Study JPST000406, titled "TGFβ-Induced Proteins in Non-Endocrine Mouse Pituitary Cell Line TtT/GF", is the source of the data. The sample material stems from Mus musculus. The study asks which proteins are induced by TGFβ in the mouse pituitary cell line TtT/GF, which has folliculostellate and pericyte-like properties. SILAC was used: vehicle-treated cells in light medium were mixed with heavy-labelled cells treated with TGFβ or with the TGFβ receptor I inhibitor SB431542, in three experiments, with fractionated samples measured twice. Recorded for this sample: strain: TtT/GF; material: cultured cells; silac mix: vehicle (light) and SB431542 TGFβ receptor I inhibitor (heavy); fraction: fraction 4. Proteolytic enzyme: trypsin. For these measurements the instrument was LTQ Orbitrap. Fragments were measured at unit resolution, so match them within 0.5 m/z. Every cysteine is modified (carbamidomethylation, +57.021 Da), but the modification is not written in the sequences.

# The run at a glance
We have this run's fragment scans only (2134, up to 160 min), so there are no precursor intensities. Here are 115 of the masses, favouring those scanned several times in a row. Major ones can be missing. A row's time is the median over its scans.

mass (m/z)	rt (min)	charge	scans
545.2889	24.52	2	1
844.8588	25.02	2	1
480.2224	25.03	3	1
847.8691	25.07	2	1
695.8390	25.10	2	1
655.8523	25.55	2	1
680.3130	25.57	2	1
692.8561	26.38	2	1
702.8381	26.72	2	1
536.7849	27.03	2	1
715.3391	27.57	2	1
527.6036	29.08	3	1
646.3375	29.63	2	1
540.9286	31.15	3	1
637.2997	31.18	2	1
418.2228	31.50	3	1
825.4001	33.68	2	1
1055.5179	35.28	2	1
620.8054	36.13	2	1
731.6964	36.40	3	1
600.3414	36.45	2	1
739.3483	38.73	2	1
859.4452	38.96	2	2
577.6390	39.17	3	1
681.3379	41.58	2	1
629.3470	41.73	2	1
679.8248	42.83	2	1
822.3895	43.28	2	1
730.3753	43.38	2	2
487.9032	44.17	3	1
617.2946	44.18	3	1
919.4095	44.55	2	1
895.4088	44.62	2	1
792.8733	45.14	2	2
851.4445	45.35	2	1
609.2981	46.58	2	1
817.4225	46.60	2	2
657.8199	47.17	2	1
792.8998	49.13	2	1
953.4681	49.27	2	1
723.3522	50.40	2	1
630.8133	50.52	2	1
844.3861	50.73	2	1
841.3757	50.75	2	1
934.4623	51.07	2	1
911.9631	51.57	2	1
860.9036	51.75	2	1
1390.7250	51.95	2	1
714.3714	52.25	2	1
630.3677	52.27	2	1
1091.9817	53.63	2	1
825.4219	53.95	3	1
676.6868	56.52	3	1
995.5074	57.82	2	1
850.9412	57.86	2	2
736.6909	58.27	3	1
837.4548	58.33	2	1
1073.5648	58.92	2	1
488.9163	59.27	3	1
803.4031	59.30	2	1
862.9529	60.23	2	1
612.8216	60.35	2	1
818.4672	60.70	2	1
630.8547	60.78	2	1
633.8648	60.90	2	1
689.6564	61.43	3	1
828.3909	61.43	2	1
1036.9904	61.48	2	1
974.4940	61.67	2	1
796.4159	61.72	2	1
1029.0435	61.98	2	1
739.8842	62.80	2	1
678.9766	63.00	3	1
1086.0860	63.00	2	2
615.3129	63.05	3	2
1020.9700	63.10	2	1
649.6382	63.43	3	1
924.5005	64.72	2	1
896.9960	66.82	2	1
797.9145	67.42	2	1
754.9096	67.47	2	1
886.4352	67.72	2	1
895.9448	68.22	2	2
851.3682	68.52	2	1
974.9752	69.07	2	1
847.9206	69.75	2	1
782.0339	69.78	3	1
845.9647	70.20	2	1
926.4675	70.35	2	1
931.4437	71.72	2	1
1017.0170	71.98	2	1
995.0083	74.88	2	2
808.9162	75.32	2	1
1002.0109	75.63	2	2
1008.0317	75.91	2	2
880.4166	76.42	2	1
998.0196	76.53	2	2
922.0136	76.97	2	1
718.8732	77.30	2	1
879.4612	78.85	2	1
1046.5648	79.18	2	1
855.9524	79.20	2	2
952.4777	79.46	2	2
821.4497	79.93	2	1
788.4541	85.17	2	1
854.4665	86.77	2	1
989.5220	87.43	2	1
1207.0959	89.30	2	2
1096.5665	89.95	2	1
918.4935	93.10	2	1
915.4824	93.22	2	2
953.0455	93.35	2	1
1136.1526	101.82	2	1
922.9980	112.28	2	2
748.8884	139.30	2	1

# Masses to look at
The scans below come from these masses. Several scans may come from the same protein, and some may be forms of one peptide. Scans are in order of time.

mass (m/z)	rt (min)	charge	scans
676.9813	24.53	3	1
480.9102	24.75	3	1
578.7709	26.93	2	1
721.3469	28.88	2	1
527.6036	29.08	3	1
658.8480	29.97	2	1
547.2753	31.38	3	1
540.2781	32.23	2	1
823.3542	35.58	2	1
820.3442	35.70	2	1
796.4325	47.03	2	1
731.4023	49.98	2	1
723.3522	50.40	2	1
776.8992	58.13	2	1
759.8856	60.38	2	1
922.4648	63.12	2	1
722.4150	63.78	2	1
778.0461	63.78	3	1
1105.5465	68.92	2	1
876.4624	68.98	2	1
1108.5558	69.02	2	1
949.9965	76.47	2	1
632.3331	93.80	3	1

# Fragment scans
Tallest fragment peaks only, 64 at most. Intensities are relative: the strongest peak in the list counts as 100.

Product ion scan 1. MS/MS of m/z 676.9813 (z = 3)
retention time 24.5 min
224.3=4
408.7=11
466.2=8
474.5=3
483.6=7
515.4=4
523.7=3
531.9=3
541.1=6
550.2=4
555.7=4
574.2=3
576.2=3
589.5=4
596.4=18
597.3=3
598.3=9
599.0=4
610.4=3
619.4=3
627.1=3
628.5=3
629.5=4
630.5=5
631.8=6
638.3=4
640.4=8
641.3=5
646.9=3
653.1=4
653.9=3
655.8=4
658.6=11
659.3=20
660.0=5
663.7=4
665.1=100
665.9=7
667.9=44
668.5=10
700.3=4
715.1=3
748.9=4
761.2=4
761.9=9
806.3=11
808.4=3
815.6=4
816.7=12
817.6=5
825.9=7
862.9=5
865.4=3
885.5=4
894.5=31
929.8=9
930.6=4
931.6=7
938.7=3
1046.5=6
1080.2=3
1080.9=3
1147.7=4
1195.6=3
First choice: QLHQSCQTDDGEDDLK(+6.02)K(+6.02) (0.99)
Protein: COP9 signalosome complex subunit 2 (Cops2, P61202)
Assignments: b_2-H2O (224.3), y_7(2+) (408.7), y_4 (515.4), b_10-H2O(2+) (598.3), y_5 (630.5), y_13(2+) (761.9), b_14-H2O(2+) (806.3), b_14(2+) (815.6), y_7 (816.7), y_7 13C (817.6), b_7-NH3 (865.4), y_15(2+) (894.5), b_16-H2O(2+) (929.8), y_8 (931.6), y_9 (1046.5), y_10 (1147.7), b_10-H2O (1195.6)

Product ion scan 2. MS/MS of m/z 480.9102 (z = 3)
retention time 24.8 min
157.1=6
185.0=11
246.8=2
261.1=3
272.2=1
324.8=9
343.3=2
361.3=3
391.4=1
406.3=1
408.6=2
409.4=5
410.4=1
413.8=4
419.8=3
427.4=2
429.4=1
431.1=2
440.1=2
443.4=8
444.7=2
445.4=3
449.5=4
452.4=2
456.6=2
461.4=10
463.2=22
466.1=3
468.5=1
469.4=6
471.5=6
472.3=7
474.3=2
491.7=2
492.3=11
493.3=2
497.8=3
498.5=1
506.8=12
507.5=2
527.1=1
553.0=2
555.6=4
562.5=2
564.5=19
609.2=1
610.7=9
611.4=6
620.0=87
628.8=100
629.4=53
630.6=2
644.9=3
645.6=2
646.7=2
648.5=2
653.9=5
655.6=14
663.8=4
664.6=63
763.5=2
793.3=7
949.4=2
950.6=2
First choice: LAEDDK(+6.02)DGVMAHK(+6.02) (0.99)
Protein: Ubiquitin carboxyl-terminal hydrolase 9X (Usp9x, P70398) (or a close relative)
Assignments: a_2 (157.1), b_2 (185.0), y_6(2+) (324.8), y_3 (361.3), y_4-H2O (474.3), y_4 (492.3), y_4 13C (493.3), y_9(2+) (506.8), y_10(2+) (564.5), y_11-H2O(2+) (620.0), y_11(2+) (628.8), b_12(2+) (644.9), y_6 (648.5), y_12-H2O(2+) (655.6), y_12(2+) (664.6), b_7 (793.3), b_9 (949.4), b_9 13C (950.6)

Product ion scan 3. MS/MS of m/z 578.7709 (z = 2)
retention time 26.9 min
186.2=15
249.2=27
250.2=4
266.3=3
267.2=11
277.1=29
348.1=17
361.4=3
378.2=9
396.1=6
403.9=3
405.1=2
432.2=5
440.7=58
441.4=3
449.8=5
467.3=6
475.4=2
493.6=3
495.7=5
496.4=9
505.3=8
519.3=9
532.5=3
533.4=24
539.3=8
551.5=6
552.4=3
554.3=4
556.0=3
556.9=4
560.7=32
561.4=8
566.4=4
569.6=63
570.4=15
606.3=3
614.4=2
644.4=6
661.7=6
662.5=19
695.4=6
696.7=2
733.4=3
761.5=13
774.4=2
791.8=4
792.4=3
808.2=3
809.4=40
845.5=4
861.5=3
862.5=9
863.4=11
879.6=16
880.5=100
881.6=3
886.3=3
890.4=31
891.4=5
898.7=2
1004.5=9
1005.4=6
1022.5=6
First choice: unassigned

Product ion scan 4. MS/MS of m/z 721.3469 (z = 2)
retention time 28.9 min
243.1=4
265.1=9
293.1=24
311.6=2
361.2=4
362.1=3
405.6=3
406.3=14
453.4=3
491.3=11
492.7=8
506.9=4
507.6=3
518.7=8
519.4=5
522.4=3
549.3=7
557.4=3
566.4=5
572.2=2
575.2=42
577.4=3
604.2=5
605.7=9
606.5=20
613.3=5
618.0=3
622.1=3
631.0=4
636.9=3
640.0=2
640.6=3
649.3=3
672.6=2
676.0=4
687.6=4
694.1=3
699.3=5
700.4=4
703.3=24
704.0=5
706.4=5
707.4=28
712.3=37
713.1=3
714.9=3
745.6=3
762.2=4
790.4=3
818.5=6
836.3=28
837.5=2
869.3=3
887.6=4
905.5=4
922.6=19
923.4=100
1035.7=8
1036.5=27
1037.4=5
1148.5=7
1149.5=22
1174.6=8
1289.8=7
First choice: YELISETGGSHDK(+6.02) (0.99)
Protein: Interleukin enhancer-binding factor 3 (Ilf3, Q9Z1X4) (or a close relative)
Assignments: a_2 (265.1), b_2 (293.1), b_3 (406.3), a_4 (491.3), y_10(2+) (518.7), b_4 (519.4), y_5 (549.3), y_11(2+) (575.2), b_5 or y_6 (606.5), y_12(2+) (640.0), y_7 (707.4), p-H2O(2+) (712.3), y_8 or b_7 (836.3), y_9-H2O (905.5), a_9 (922.6), y_9 (923.4), y_10 (1036.5), y_11 (1149.5), b_11 (1174.6), b_12 (1289.8)

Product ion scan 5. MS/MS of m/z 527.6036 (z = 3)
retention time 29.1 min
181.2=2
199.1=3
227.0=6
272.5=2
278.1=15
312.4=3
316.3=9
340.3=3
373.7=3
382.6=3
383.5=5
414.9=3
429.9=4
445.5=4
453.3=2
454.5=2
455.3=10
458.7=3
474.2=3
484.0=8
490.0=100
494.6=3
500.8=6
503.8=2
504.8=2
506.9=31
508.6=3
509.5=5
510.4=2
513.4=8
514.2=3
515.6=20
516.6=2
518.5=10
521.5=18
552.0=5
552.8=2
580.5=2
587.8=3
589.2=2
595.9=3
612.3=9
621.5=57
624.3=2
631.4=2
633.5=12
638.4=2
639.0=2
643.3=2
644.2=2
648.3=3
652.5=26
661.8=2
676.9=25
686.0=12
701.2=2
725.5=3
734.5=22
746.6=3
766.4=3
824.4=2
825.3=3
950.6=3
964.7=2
First choice: IPEPTPTVDSHEPR(+6.02) (0.99)
Protein: Jupiter microtubule associated homolog 2 (Jpt2, Q6PGH2)
Assignments: y_1 (181.2), y_2 (278.1), y_5(2+) or y_8(3+) (316.3), b_3 (340.3), y_13(3+) (490.0), b_11(2+) (587.8), y_11-H2O(2+) (612.3), y_11(2+) (621.5), y_5 (631.4), b_12(2+) (652.5), y_12-H2O(2+) (676.9), y_12(2+) (686.0), y_13(2+) (734.5), b_9 (950.6)

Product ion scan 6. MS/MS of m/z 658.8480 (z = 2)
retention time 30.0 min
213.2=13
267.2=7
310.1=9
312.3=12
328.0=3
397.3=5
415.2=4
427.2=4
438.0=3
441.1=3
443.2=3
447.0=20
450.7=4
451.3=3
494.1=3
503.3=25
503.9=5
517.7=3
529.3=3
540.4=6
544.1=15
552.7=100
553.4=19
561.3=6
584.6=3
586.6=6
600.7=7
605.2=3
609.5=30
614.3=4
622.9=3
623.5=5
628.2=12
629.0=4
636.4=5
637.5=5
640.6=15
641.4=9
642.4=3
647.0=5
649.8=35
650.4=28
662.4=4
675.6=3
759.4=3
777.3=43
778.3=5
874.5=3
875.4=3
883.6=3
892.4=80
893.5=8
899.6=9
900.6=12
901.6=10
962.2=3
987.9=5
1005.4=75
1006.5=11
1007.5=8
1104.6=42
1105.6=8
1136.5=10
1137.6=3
First choice: VLVLDDTNHER(+6.02) (0.99)
Protein: 2',3'-cyclic-nucleotide 3'-phosphodiesterase (Cnp, P16330)
Assignments: b_2 (213.2), y_2 (310.1), b_3 (312.3), a_4 (397.3), y_3 or y_7(2+) (447.0), y_8(2+) (503.3), b_5 (540.4), y_4-NH3 or y_9-H2O(2+) (544.1), y_9(2+) (552.7), y_4 (561.3), y_10(2+) (609.5), p-H2O(2+) (649.8), y_5 (662.4), y_6-H2O (759.4), y_6 (777.3), y_6 13C (778.3), y_7 (892.4), y_7 13C (893.5), y_8 (1005.4), y_8 13C (1006.5), y_9 (1104.6), y_9 13C (1105.6), b_10 (1136.5), b_10 13C (1137.6)

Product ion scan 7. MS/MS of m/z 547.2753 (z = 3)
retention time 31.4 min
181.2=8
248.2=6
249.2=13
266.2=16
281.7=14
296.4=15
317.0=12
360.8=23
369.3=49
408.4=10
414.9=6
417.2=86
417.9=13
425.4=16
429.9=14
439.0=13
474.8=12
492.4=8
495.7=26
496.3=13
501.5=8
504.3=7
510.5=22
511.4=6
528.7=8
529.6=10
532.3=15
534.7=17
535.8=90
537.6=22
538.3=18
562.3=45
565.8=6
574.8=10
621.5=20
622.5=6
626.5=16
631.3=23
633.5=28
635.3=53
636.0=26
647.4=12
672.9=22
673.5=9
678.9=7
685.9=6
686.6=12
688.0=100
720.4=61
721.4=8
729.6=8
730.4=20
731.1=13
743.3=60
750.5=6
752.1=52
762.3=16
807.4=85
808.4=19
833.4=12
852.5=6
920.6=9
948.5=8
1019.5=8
First choice: HQLLEADISAHEDR(+6.02) (0.99)
Protein: Spectrin alpha chain, non-erythrocytic 1 (Sptan1, P16546)
Assignments: y_1 (181.2), b_2-H2O (248.2), b_2-NH3 (249.2), b_2 (266.2), y_4(2+) (281.7), y_2 (296.4), y_6(2+) (360.8), y_7(2+) (417.2), y_3 (425.4), y_8(2+) (474.8), b_4 (492.4), b_9(2+) (504.3), y_9(2+) (510.5), y_4 (562.3), y_10-H2O(2+) (565.8), y_10(2+) (574.8), b_5 (621.5), y_11(2+) (631.3), y_5 (633.5), b_12(2+) (672.9), y_12(2+) (688.0), y_6 (720.4), b_13(2+) (730.4), y_13(2+) (752.1), b_7 (807.4), b_7 13C (808.4), y_7 (833.4), b_8 (920.6), y_8 (948.5), y_9 (1019.5)

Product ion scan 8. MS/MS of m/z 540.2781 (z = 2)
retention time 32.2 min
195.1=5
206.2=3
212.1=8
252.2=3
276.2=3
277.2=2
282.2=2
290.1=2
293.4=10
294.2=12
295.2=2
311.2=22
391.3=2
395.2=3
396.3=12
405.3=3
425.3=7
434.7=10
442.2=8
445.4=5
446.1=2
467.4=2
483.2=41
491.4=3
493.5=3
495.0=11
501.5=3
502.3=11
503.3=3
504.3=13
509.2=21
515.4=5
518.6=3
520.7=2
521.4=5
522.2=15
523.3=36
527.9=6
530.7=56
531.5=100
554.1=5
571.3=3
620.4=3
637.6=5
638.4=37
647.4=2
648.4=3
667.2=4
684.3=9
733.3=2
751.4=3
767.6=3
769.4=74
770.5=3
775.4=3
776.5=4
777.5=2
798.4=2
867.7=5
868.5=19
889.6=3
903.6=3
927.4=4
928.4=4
First choice: NPVMELNEK(+6.02) (0.99)
Protein: Interleukin enhancer-binding factor 3 (Ilf3, Q9Z1X4) (or a close relative)
Assignments: b_2-NH3 (195.1), b_2 (212.1), y_2 (282.2), b_3-NH3 (294.2), b_3 (311.2), y_3 (396.3), y_7(2+) (434.7), b_4 (442.2), y_8(2+) (483.2), y_4-H2O (491.4), y_4 (509.2), p-H2O(2+) (531.5), b_5 (571.3), y_5-H2O (620.4), y_5 (638.4), b_6 (684.3), y_6-H2O (751.4), y_6 (769.4), y_6 13C (770.5), b_7 (798.4), y_7 (868.5), b_8 (927.4)

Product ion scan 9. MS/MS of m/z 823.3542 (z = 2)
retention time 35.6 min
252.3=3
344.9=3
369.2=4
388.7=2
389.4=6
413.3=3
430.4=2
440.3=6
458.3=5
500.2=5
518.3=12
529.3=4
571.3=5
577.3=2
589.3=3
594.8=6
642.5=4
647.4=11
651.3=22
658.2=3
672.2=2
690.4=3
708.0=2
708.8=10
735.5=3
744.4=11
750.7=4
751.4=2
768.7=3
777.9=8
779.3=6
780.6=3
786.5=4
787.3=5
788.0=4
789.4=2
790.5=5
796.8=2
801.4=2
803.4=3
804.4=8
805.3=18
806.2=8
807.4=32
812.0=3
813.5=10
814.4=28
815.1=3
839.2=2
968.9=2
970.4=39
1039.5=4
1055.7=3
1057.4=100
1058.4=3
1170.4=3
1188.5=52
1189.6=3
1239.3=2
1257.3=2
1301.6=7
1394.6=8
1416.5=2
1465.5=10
First choice: ASADLMSYCEEHAR(+6.02) (0.99)
Protein: Guanine nucleotide-binding protein G(I)/G(S)/G(O) subunit gamma-12 (Gng12, Q9DAS9)
Assignments: y_2 (252.3), y_3 (389.4), b_5-H2O (440.3), b_5 (458.3), y_4 (518.3), y_8(2+) (529.3), b_6-H2O (571.3), b_6 (589.3), y_9(2+) (594.8), y_5 (647.4), y_10(2+) (651.3), y_11(2+) (708.8), y_12(2+) (744.4), y_13(2+) (788.0), y_6-H2O (789.4), y_6-NH3 (790.5), y_6 (807.4), p-H2O(2+) (814.4), b_8 (839.2), y_7 (970.4), y_8-H2O (1039.5), y_8 (1057.4), y_8 13C (1058.4), y_9-H2O (1170.4), y_9 (1188.5), y_9 13C (1189.6), b_11-H2O (1239.3), y_10 (1301.6), b_12 (1394.6), b_13 (1465.5)

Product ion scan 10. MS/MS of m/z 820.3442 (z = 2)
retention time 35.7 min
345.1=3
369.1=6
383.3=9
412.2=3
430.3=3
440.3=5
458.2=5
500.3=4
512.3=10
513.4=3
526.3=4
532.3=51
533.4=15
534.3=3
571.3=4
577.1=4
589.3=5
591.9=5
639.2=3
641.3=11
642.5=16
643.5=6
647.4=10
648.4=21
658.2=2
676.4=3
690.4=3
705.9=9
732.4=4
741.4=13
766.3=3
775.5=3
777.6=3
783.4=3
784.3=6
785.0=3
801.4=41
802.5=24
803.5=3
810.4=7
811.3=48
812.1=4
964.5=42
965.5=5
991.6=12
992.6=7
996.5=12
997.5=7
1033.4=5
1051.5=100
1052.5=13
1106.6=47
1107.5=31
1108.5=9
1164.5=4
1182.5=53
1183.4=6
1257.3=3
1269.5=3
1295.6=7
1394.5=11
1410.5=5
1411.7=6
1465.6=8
Compared with scan 9, this peptide measures about 6.02 Da lighter. Shared peaks include scan 9's b_5, b_6, b_12 and b_13. Moved by the same mass: scan 9's y_3 to 383.3, y_4 to 512.3, y_5 to 641.3, y_6 to 801.4, y_7 to 964.5.
First choice: ASADLMSYCEEHAR (0.99)
Protein: Guanine nucleotide-binding protein G(I)/G(S)/G(O) subunit gamma-12 (Gng12, Q9DAS9)
Assignments: b_4 (345.1), y_3 (383.3), a_5 (430.3), b_5-H2O (440.3), b_5 (458.2), y_4 (512.3), y_4 13C (513.4), y_8(2+) (526.3), b_6-H2O (571.3), b_6 (589.3), y_9(2+) (591.9), y_5 (641.3), y_10(2+) (648.4), b_7 (676.4), y_11(2+) (705.9), y_12(2+) (741.4), y_6-H2O (783.4), y_6-NH3 (784.3), y_13(2+) (785.0), y_6 (801.4), y_6 13C (802.5), p-H2O(2+) (811.3), y_7 (964.5), y_7 13C (965.5), y_8-H2O (1033.4), y_8 (1051.5), y_8 13C (1052.5), y_9-H2O (1164.5), y_9 (1182.5), y_9 13C (1183.4), y_10 (1295.6), b_12 (1394.5), b_13 (1465.6)

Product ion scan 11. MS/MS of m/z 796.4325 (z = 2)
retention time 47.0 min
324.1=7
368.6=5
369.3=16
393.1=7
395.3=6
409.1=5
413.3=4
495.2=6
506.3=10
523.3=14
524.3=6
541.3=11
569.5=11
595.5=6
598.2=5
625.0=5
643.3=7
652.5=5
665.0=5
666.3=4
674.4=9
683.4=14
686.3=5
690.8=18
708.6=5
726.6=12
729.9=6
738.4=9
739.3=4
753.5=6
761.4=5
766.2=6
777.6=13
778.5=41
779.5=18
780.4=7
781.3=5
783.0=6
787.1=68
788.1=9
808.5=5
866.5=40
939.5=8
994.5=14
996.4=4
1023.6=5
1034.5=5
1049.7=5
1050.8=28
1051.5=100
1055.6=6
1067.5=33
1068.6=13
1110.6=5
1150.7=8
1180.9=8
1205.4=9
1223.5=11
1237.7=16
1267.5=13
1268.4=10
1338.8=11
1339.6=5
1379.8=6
First choice: LLQSVGQAPESISEK(+6.02) (0.99)
Protein: NEDD8-activating enzyme E1 regulatory subunit (Nae1, Q8VBW6)
Assignments: y_3 (369.3), b_5-H2O (523.3), b_5 (541.3), y_5 (569.5), y_13-H2O(2+) (674.4), y_13(2+) (683.4), b_7-H2O (708.6), b_7 (726.6), y_7-NH3 (778.5), p-H2O(2+) (787.1), y_8 (866.5), y_9 (994.5), b_10 (1023.6), y_10-NH3 (1034.5), y_10 (1051.5), b_11 (1110.6), y_11 (1150.7), b_12 (1223.5), y_12 (1237.7)

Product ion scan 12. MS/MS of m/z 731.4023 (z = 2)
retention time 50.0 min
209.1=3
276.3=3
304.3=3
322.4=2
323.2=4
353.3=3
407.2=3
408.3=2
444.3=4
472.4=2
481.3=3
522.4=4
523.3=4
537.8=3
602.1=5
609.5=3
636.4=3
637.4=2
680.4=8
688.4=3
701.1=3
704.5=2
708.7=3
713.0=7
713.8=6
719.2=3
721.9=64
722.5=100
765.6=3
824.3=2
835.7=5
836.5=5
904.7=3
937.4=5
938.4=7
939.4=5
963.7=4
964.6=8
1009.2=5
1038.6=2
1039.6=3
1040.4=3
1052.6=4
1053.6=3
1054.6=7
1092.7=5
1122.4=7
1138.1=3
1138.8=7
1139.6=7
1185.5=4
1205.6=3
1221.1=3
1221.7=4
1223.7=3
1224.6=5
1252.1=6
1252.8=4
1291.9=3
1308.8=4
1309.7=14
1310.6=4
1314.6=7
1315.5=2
First choice: QQLQQAEEALVAK(+6.02) (0.99)
Protein: NF-kappa-B essential modulator (Ikbkg, O88522)
Assignments: y_3 (323.2), b_3-NH3 (353.3), b_4-NH3 (481.3), y_6 (636.4), b_6-NH3 (680.4), p-H2O(2+) (722.5), y_7 (765.6), y_8 (836.5), b_8-H2O (937.4), b_8-NH3 (938.4), y_9 (964.6), y_10 (1092.7), b_10 (1139.6), b_11-NH3 (1221.7), b_12 (1309.7), b_12 13C (1310.6)

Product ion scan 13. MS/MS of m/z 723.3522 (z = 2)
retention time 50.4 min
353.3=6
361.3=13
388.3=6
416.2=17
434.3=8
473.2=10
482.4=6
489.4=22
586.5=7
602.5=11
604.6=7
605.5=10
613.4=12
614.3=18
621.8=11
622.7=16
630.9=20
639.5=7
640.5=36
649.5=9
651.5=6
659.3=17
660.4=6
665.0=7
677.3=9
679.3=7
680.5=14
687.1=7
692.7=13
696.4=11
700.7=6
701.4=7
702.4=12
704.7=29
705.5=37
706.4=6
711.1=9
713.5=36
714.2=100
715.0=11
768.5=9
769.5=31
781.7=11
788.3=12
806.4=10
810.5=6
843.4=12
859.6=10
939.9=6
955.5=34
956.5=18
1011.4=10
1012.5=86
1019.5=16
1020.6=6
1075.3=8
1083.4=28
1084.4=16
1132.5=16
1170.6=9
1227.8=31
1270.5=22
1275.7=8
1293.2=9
First choice: FAGSAGWEGTESLK(+6.02) (0.99)
Protein: Protein Red (Ik, Q9Z1M8)
Assignments: y_3 (353.3), b_5-H2O (416.2), b_5 (434.3), b_6-H2O (473.2), y_4 (482.4), y_12-H2O(2+) (605.5), y_12(2+) (614.3), y_6 (640.5), b_7-H2O (659.3), b_7-H2O 13C (660.4), b_7 (677.3), p-H2O(2+) (714.2), y_7 (769.5), b_8-H2O (788.3), b_8 (806.4), y_8 (955.5), y_8 13C (956.5), y_9 (1012.5), y_11 (1170.6), y_12 (1227.8), b_13-H2O (1275.7)

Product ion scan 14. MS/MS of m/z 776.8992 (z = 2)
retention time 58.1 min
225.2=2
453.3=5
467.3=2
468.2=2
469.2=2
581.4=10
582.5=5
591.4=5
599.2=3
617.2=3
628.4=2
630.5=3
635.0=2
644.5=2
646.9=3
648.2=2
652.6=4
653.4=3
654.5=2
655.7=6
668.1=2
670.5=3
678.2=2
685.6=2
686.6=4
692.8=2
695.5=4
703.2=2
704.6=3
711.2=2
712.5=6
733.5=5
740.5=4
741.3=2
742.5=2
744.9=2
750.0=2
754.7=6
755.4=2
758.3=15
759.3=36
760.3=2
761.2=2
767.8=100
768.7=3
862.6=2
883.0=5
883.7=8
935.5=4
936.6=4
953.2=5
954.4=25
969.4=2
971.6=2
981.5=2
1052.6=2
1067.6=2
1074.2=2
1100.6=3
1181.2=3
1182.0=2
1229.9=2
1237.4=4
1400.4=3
First choice: ELENLATSLEHYK(+6.02) (0.99)
Protein: KIF-binding protein (Kifbp, Q6ZPU9)
Assignments: y_3 (453.3), b_5-H2O (581.4), b_5-H2O 13C (582.5), y_10(2+) (591.4), b_5 (599.2), y_11(2+) (655.7), y_5-NH3 (678.2), y_5 (695.5), y_12(2+) (712.5), p-H2O(2+) (767.8), y_7 (883.7), y_8 (954.4), y_9 (1067.6), b_10 (1100.6), b_11 (1237.4), b_12 (1400.4)

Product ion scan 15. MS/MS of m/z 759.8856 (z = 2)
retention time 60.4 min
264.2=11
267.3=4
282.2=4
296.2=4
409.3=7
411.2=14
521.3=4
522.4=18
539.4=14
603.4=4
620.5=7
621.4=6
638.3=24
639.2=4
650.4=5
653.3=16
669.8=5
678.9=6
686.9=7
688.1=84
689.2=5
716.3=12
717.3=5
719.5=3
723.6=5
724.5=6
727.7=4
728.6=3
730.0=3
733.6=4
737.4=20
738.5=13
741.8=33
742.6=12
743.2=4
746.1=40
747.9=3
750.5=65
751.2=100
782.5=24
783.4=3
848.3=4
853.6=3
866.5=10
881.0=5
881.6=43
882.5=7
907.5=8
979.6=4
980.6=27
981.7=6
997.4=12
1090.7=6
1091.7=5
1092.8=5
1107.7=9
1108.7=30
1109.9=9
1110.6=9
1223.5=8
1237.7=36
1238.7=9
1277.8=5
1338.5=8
First choice: SGHEQVVEMLLDR(+6.02) (0.99)
Protein: Ankyrin-3 (Ank3, G5E8K5)
Assignments: b_3-H2O (264.2), b_3 (282.2), y_2 (296.2), y_3 (409.3), b_4 (411.2), b_5-H2O (521.3), y_4 (522.4), b_5 (539.4), b_6 (638.3), b_6 13C (639.2), y_5 (653.3), y_11(2+) (688.1), b_7-H2O (719.5), b_7 (737.4), b_7 13C (738.5), p-H2O(2+) (751.2), y_6 (782.5), y_6 13C (783.4), b_8 (866.5), y_7 (881.6), y_7 13C (882.5), b_9-H2O (979.6), y_8 (980.6), y_8 13C (981.7), b_9 (997.4), y_9-H2O (1090.7), y_9 (1108.7), y_9 13C (1109.9), b_10 (1110.6), b_11 (1223.5), y_10 (1237.7), y_10 13C (1238.7)

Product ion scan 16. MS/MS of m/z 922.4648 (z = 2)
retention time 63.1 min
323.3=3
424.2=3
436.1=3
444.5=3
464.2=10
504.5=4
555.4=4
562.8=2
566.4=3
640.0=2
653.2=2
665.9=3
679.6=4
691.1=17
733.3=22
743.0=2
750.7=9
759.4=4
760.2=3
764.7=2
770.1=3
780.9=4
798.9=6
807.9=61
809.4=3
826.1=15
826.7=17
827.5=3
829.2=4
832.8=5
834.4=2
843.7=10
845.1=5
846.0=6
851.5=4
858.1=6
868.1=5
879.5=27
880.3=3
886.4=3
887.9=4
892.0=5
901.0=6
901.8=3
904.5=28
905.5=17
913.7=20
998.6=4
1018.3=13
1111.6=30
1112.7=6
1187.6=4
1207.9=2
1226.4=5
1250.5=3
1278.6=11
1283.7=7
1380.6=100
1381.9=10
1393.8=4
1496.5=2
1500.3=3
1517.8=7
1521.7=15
First choice: SAAPHPGDIGDFINEGLK(+6.02) (0.99)
Protein: Cadherin-2 (Cdh2, P15116)
Assignments: y_3 (323.3), a_5 (436.1), b_5 (464.2), y_5 (566.4), y_13(2+) (691.1), b_8 (733.3), y_14(2+) (759.4), y_15(2+) (807.9), y_7-NH3 (809.4), y_7 (826.7), y_16(2+) (843.7), p-H2O(2+) (913.7), y_9 (998.6), b_11 (1018.3), y_10 (1111.6), y_10 13C (1112.7), a_13 (1250.5), b_13 (1278.6), y_12 (1283.7), y_13 (1380.6), y_14 (1517.8), b_15 (1521.7)

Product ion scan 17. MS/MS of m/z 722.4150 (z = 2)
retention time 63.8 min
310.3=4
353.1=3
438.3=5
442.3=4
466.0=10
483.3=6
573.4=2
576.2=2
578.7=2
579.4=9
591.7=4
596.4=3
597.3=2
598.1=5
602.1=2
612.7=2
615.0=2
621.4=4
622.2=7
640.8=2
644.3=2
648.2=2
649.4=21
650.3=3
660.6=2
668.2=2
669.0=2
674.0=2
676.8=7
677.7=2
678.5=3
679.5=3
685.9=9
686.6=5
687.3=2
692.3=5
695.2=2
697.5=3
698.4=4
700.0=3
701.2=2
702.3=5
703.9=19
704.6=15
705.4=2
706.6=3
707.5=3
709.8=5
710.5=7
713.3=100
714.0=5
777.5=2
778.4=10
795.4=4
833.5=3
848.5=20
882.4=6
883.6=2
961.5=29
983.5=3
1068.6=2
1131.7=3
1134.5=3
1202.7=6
First choice: QLAGILQAPLEER(+6.02) (0.99)
Protein: Vacuolar protein-sorting-associated protein 36 (Vps36, Q91XD6)
Assignments: y_2 (310.3), b_4-NH3 (353.1), b_5 (483.3), b_6-NH3 (579.4), b_6 (596.4), y_5 (649.4), y_5 13C (650.3), p-H2O(2+) (713.3), b_8-H2O (777.5), b_8-NH3 (778.4), b_8 (795.4), y_7 (848.5), y_8 (961.5), y_10 (1131.7), y_11 (1202.7)

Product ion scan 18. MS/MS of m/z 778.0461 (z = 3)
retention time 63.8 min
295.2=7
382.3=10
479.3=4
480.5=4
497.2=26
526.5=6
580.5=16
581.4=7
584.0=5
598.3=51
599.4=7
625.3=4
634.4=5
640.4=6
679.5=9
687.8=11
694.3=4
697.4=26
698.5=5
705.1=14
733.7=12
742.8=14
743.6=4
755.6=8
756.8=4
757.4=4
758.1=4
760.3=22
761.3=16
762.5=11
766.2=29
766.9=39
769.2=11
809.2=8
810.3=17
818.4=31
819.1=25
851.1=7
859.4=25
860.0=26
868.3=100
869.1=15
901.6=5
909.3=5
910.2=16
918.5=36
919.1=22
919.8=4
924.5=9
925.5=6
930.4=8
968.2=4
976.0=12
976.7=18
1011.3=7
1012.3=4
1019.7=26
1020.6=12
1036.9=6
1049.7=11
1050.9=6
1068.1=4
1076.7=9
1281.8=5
First choice: HPSAVTACNLDLENLVTDSNR(+6.02) (0.99)
Protein: Coatomer subunit gamma-1 (Copg1, Q9QZE5)
Assignments: y_2 (295.2), y_3 (382.3), y_4-H2O (479.3), y_4 (497.2), b_10(2+) (526.5), y_5 (598.3), y_5 13C (599.4), b_12(2+) (640.4), y_6 (697.4), y_6 13C (698.5), b_13(2+) (705.1), y_7 (810.3), b_15(2+) (818.4), b_16-NH3(2+) or b_16-H2O(2+) (859.4), b_16(2+) (868.3), b_17(2+) (918.5), y_8 (924.5), y_8 13C (925.5), b_18(2+) (976.0), b_19(2+) (1019.7), y_19(2+) (1049.7), b_20(2+) (1076.7), y_11 (1281.8)

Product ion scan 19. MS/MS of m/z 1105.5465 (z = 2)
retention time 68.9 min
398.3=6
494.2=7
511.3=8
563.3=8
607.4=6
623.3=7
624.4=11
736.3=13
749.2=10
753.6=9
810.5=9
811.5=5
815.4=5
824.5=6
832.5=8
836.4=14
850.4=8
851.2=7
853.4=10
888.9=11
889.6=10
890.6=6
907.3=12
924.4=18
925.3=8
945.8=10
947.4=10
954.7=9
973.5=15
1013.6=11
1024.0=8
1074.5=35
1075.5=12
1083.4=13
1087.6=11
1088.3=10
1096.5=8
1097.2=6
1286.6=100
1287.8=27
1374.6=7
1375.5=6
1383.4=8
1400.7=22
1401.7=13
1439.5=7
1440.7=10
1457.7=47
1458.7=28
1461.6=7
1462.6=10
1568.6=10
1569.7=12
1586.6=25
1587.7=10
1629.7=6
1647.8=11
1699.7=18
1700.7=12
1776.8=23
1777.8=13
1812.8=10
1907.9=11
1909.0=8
First choice: AINVLLEGNPDTHSWEMVGK (0.99)
Protein: Ubiquitin-associated protein 2-like (Ubap2l, Q80X50)
Assignments: b_4 (398.3), b_5-NH3 (494.2), b_5 (511.3), y_5 (563.3), b_6-NH3 (607.4), b_6 (624.4), b_7-NH3 (736.3), y_6 (749.2), b_7 (753.6), b_8 (810.5), b_8 13C (811.5), b_15-H2O(2+) (815.4), b_15(2+) (824.5), y_7 (836.4), y_15(2+) (850.4), y_16(2+) (907.3), b_9 (924.4), b_9 13C (925.3), y_17-H2O(2+) (947.4), b_17(2+) (954.7), y_8 (973.5), y_18(2+) (1013.6), y_9 (1074.5), y_9 13C (1075.5), p-H2O(2+) (1096.5), y_11 (1286.6), y_11 13C (1287.8), b_13 (1374.6), b_13 13C (1375.5), y_12 (1400.7), y_12 13C (1401.7), y_13-H2O (1439.5), y_13-NH3 (1440.7), y_13 (1457.7), y_13 13C (1458.7), b_14 (1461.6), y_14-H2O (1568.6), y_14-NH3 (1569.7), y_14 (1586.6), y_14 13C (1587.7), b_15-H2O (1629.7), b_15 (1647.8), y_15 (1699.7), y_15 13C (1700.7), b_16 (1776.8), b_16 13C (1777.8), y_16 (1812.8), b_17 (1907.9), b_17 13C (1909.0)

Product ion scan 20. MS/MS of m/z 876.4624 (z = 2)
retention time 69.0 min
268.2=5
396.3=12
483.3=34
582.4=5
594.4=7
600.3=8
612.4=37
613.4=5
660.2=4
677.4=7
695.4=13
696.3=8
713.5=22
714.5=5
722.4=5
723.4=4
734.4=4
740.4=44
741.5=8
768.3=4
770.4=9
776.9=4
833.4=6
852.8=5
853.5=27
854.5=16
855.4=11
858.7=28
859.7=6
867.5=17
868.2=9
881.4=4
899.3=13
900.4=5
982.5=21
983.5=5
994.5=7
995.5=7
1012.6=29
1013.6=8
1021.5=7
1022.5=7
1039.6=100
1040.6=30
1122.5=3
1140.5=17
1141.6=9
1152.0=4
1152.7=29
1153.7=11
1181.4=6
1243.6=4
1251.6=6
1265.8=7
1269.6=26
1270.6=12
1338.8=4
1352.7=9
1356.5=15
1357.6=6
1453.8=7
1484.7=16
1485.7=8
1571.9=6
First choice: AQVTSLLGELQESQSR(+6.02) (0.99)
Protein: NF-kappa-B essential modulator (Ikbkg, O88522)
Assignments: y_2 (268.2), y_3 (396.3), y_4 (483.3), b_6-H2O (582.4), y_5-H2O (594.4), b_6 (600.3), y_5 (612.4), y_5 13C (613.4), b_7-H2O (695.4), b_7 (713.5), b_7 13C (714.5), y_6-H2O (722.4), y_6 (740.4), y_6 13C (741.5), b_8 (770.4), y_14(2+) (776.9), y_7 (853.5), y_7 13C (854.5), p-H2O(2+) (867.5), b_9-H2O (881.4), y_8 (982.5), y_8 13C (983.5), b_10-H2O (994.5), b_10 (1012.6), b_10 13C (1013.6), y_9-H2O (1021.5), y_9 (1039.6), y_9 13C (1040.6), b_11 (1140.5), b_11 13C (1141.6), y_10 (1152.7), y_10 13C (1153.7), b_12-H2O (1251.6), y_11 (1265.8), b_12 (1269.6), b_12 13C (1270.6), b_13-H2O (1338.8), y_12 (1352.7), y_13 (1453.8), b_14 (1484.7), b_14 13C (1485.7), b_15 (1571.9)

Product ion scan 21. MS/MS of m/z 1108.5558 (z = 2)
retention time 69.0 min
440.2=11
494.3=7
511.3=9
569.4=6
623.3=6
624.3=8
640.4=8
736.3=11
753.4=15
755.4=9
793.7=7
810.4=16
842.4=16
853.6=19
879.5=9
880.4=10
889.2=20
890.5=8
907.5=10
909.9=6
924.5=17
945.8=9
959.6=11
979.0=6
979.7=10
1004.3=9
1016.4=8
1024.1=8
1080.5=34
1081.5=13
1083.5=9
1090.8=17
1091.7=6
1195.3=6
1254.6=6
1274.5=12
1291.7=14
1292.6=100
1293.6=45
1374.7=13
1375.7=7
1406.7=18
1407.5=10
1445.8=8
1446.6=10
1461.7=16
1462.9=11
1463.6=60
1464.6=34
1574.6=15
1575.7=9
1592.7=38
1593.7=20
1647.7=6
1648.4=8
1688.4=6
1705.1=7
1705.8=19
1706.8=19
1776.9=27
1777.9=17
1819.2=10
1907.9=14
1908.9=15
Relative to scan 19, this peptide measures about 6.02 Da heavier. Recurring here: that scan's b_7, b_8, b_9, b_13, b_14, b_15, b_16 and b_17. Moved by the same mass: scan 19's y_5 to 569.4, y_6 to 755.4, y_7 to 842.4, y_9 to 1080.5, y_11 to 1292.6.
First choice: AINVLLEGNPDTHSWEMVGK(+6.02) (0.99)
Protein: Ubiquitin-associated protein 2-like (Ubap2l, Q80X50)
Assignments: y_4 (440.2), b_5-NH3 (494.3), b_5 (511.3), y_5 (569.4), b_6 (624.3), b_7-NH3 (736.3), b_7 (753.4), y_6 (755.4), b_8 (810.4), y_7 (842.4), y_15(2+) (853.6), b_9-NH3 (907.5), y_16(2+) (909.9), b_9 (924.5), y_17(2+) (959.6), y_9 (1080.5), y_9 13C (1081.5), y_11-H2O (1274.5), y_11 (1292.6), y_11 13C (1293.6), b_13 (1374.7), b_13 13C (1375.7), y_12 (1406.7), y_12 13C (1407.5), y_13-NH3 (1446.6), b_14 (1461.7), y_13 (1463.6), y_13 13C (1464.6), y_14-H2O (1574.6), y_14 (1592.7), y_14 13C (1593.7), b_15 (1647.7), y_15 (1705.8), y_15 13C (1706.8), b_16 (1776.9), b_16 13C (1777.9), b_17 (1907.9), b_17 13C (1908.9)

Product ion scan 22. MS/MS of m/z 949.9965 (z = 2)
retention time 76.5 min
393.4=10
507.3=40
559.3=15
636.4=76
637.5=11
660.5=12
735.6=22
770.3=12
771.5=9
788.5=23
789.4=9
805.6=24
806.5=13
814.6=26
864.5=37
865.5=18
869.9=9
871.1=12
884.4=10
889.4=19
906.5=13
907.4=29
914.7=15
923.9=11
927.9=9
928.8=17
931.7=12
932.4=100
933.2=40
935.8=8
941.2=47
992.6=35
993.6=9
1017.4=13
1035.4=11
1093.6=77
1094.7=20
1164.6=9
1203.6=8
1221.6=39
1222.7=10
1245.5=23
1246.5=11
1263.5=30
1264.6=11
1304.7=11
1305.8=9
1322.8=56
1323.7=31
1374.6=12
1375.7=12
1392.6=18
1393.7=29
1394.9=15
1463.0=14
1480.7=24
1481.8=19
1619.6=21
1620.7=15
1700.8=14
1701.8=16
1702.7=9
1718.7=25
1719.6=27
First choice: TGLFSATQTQEVENLVR(+6.02) (0.99)
Protein: ATP-dependent RNA helicase DDX55 (Ddx55, Q6ZPL9)
Assignments: y_3 (393.4), y_4 (507.3), b_6-H2O (559.3), y_5 (636.4), y_5 13C (637.5), y_6 (735.6), y_14-H2O(2+) (805.6), y_14(2+) (814.6), y_7 (864.5), y_7 13C (865.5), y_15(2+) (871.1), b_9-H2O (889.4), b_9 (907.4), p-H2O(2+) (941.2), y_8 (992.6), y_8 13C (993.6), b_10-H2O (1017.4), b_10 (1035.4), y_9 (1093.6), y_9 13C (1094.7), b_11 (1164.6), y_10 (1221.6), y_10 13C (1222.7), b_12 (1263.5), b_12 13C (1264.6), y_11-H2O (1304.7), y_11-H2O 13C (1305.8), y_11 (1322.8), y_11 13C (1323.7), b_13-H2O (1374.6), y_12-H2O or b_13-NH3 (1375.7), b_13 (1392.6), y_12 (1393.7), y_13 (1480.7), y_13 13C (1481.8), b_15 (1619.6), b_15 13C (1620.7), b_16-H2O (1700.8), b_16-NH3 (1701.8), b_16-NH3 13C (1702.7)

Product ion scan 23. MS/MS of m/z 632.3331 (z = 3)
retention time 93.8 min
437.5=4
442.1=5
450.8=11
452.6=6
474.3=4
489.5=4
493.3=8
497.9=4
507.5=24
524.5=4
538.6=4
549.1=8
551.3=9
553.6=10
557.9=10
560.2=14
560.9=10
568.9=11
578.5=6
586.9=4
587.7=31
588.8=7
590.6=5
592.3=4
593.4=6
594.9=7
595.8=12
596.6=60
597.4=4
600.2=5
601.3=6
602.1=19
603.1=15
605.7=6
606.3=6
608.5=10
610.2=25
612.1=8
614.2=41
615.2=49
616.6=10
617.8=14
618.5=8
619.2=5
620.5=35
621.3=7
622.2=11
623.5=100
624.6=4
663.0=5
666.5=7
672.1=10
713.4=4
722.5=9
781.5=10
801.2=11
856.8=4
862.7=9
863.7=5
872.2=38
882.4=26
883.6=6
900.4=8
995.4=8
First choice: TAHSFEQVLTDITDAIK(+6.02) (0.99)
Protein: Serine/threonine-protein kinase DCLK1 (Dclk1, Q9JLM8)
Assignments: b_8(2+) (450.8), b_9(2+) (507.5), y_5 (553.6), b_10(2+) (557.9), y_11(2+) (612.1), b_11(2+) (615.2), y_6 (666.5), b_12(2+) (672.1), b_13(2+) (722.5), y_7 (781.5), b_7 (801.2), b_16(2+) (872.2), y_8 (882.4), y_8 13C (883.6), b_8 (900.4), y_9 or b_9-H2O (995.4)

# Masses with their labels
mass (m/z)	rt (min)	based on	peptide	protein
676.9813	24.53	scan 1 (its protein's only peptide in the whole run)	QLHQSCQTDDGEDDLK(+6.02)K(+6.02)	Cops2 (rests on one peptide)
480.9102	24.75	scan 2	LAEDDK(+6.02)DGVMAHK(+6.02)	Usp9x (or a close relative)
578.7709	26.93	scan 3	unlabelled	-
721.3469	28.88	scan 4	YELISETGGSHDK(+6.02)	Ilf3 (or a close relative)
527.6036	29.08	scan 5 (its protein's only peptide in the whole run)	IPEPTPTVDSHEPR(+6.02)	Jpt2 (rests on one peptide)
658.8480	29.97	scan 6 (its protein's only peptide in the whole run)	VLVLDDTNHER(+6.02)	Cnp (rests on one peptide)
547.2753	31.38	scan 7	HQLLEADISAHEDR(+6.02)	Sptan1
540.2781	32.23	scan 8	NPVMELNEK(+6.02)	Ilf3 (or a close relative)
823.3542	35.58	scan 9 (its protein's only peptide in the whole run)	ASADLMSYCEEHAR(+6.02)	Gng12 (rests on one peptide)
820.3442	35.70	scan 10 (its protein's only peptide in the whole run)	ASADLMSYCEEHAR	Gng12 (rests on one peptide)
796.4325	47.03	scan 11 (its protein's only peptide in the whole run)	LLQSVGQAPESISEK(+6.02)	Nae1 (rests on one peptide)
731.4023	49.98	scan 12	QQLQQAEEALVAK(+6.02)	Ikbkg
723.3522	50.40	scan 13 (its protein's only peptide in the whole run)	FAGSAGWEGTESLK(+6.02)	Ik (rests on one peptide)
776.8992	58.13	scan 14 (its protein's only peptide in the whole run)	ELENLATSLEHYK(+6.02)	Kifbp (rests on one peptide)
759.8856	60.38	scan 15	SGHEQVVEMLLDR(+6.02)	Ank3
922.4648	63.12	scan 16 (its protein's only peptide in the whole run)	SAAPHPGDIGDFINEGLK(+6.02)	Cdh2 (rests on one peptide)
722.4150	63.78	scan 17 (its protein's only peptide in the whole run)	QLAGILQAPLEER(+6.02)	Vps36 (rests on one peptide)
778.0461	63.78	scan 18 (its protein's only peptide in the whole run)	HPSAVTACNLDLENLVTDSNR(+6.02)	Copg1 (rests on one peptide)
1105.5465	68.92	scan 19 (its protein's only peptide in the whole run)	AINVLLEGNPDTHSWEMVGK	Ubap2l (rests on one peptide)
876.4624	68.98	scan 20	AQVTSLLGELQESQSR(+6.02)	Ikbkg
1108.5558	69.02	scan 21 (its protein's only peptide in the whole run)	AINVLLEGNPDTHSWEMVGK(+6.02)	Ubap2l (rests on one peptide)
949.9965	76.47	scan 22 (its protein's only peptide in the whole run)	TGLFSATQTQEVENLVR(+6.02)	Ddx55 (rests on one peptide)
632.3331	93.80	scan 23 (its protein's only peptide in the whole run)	TAHSFEQVLTDITDAIK(+6.02)	Dclk1 (rests on one peptide)

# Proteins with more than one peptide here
- Scans 4 and 8: 2 peptides of Interleukin enhancer-binding factor 3 (Ilf3, Q9Z1X4). These scans cover residues 527-535 and 541-553 of its 898 residues. Each could also come from a close relative.
- Scans 12 and 20: 2 peptides of NF-kappa-B essential modulator (Ikbkg, O88522). These scans cover residues 144-159 and 258-270 of its 412 residues.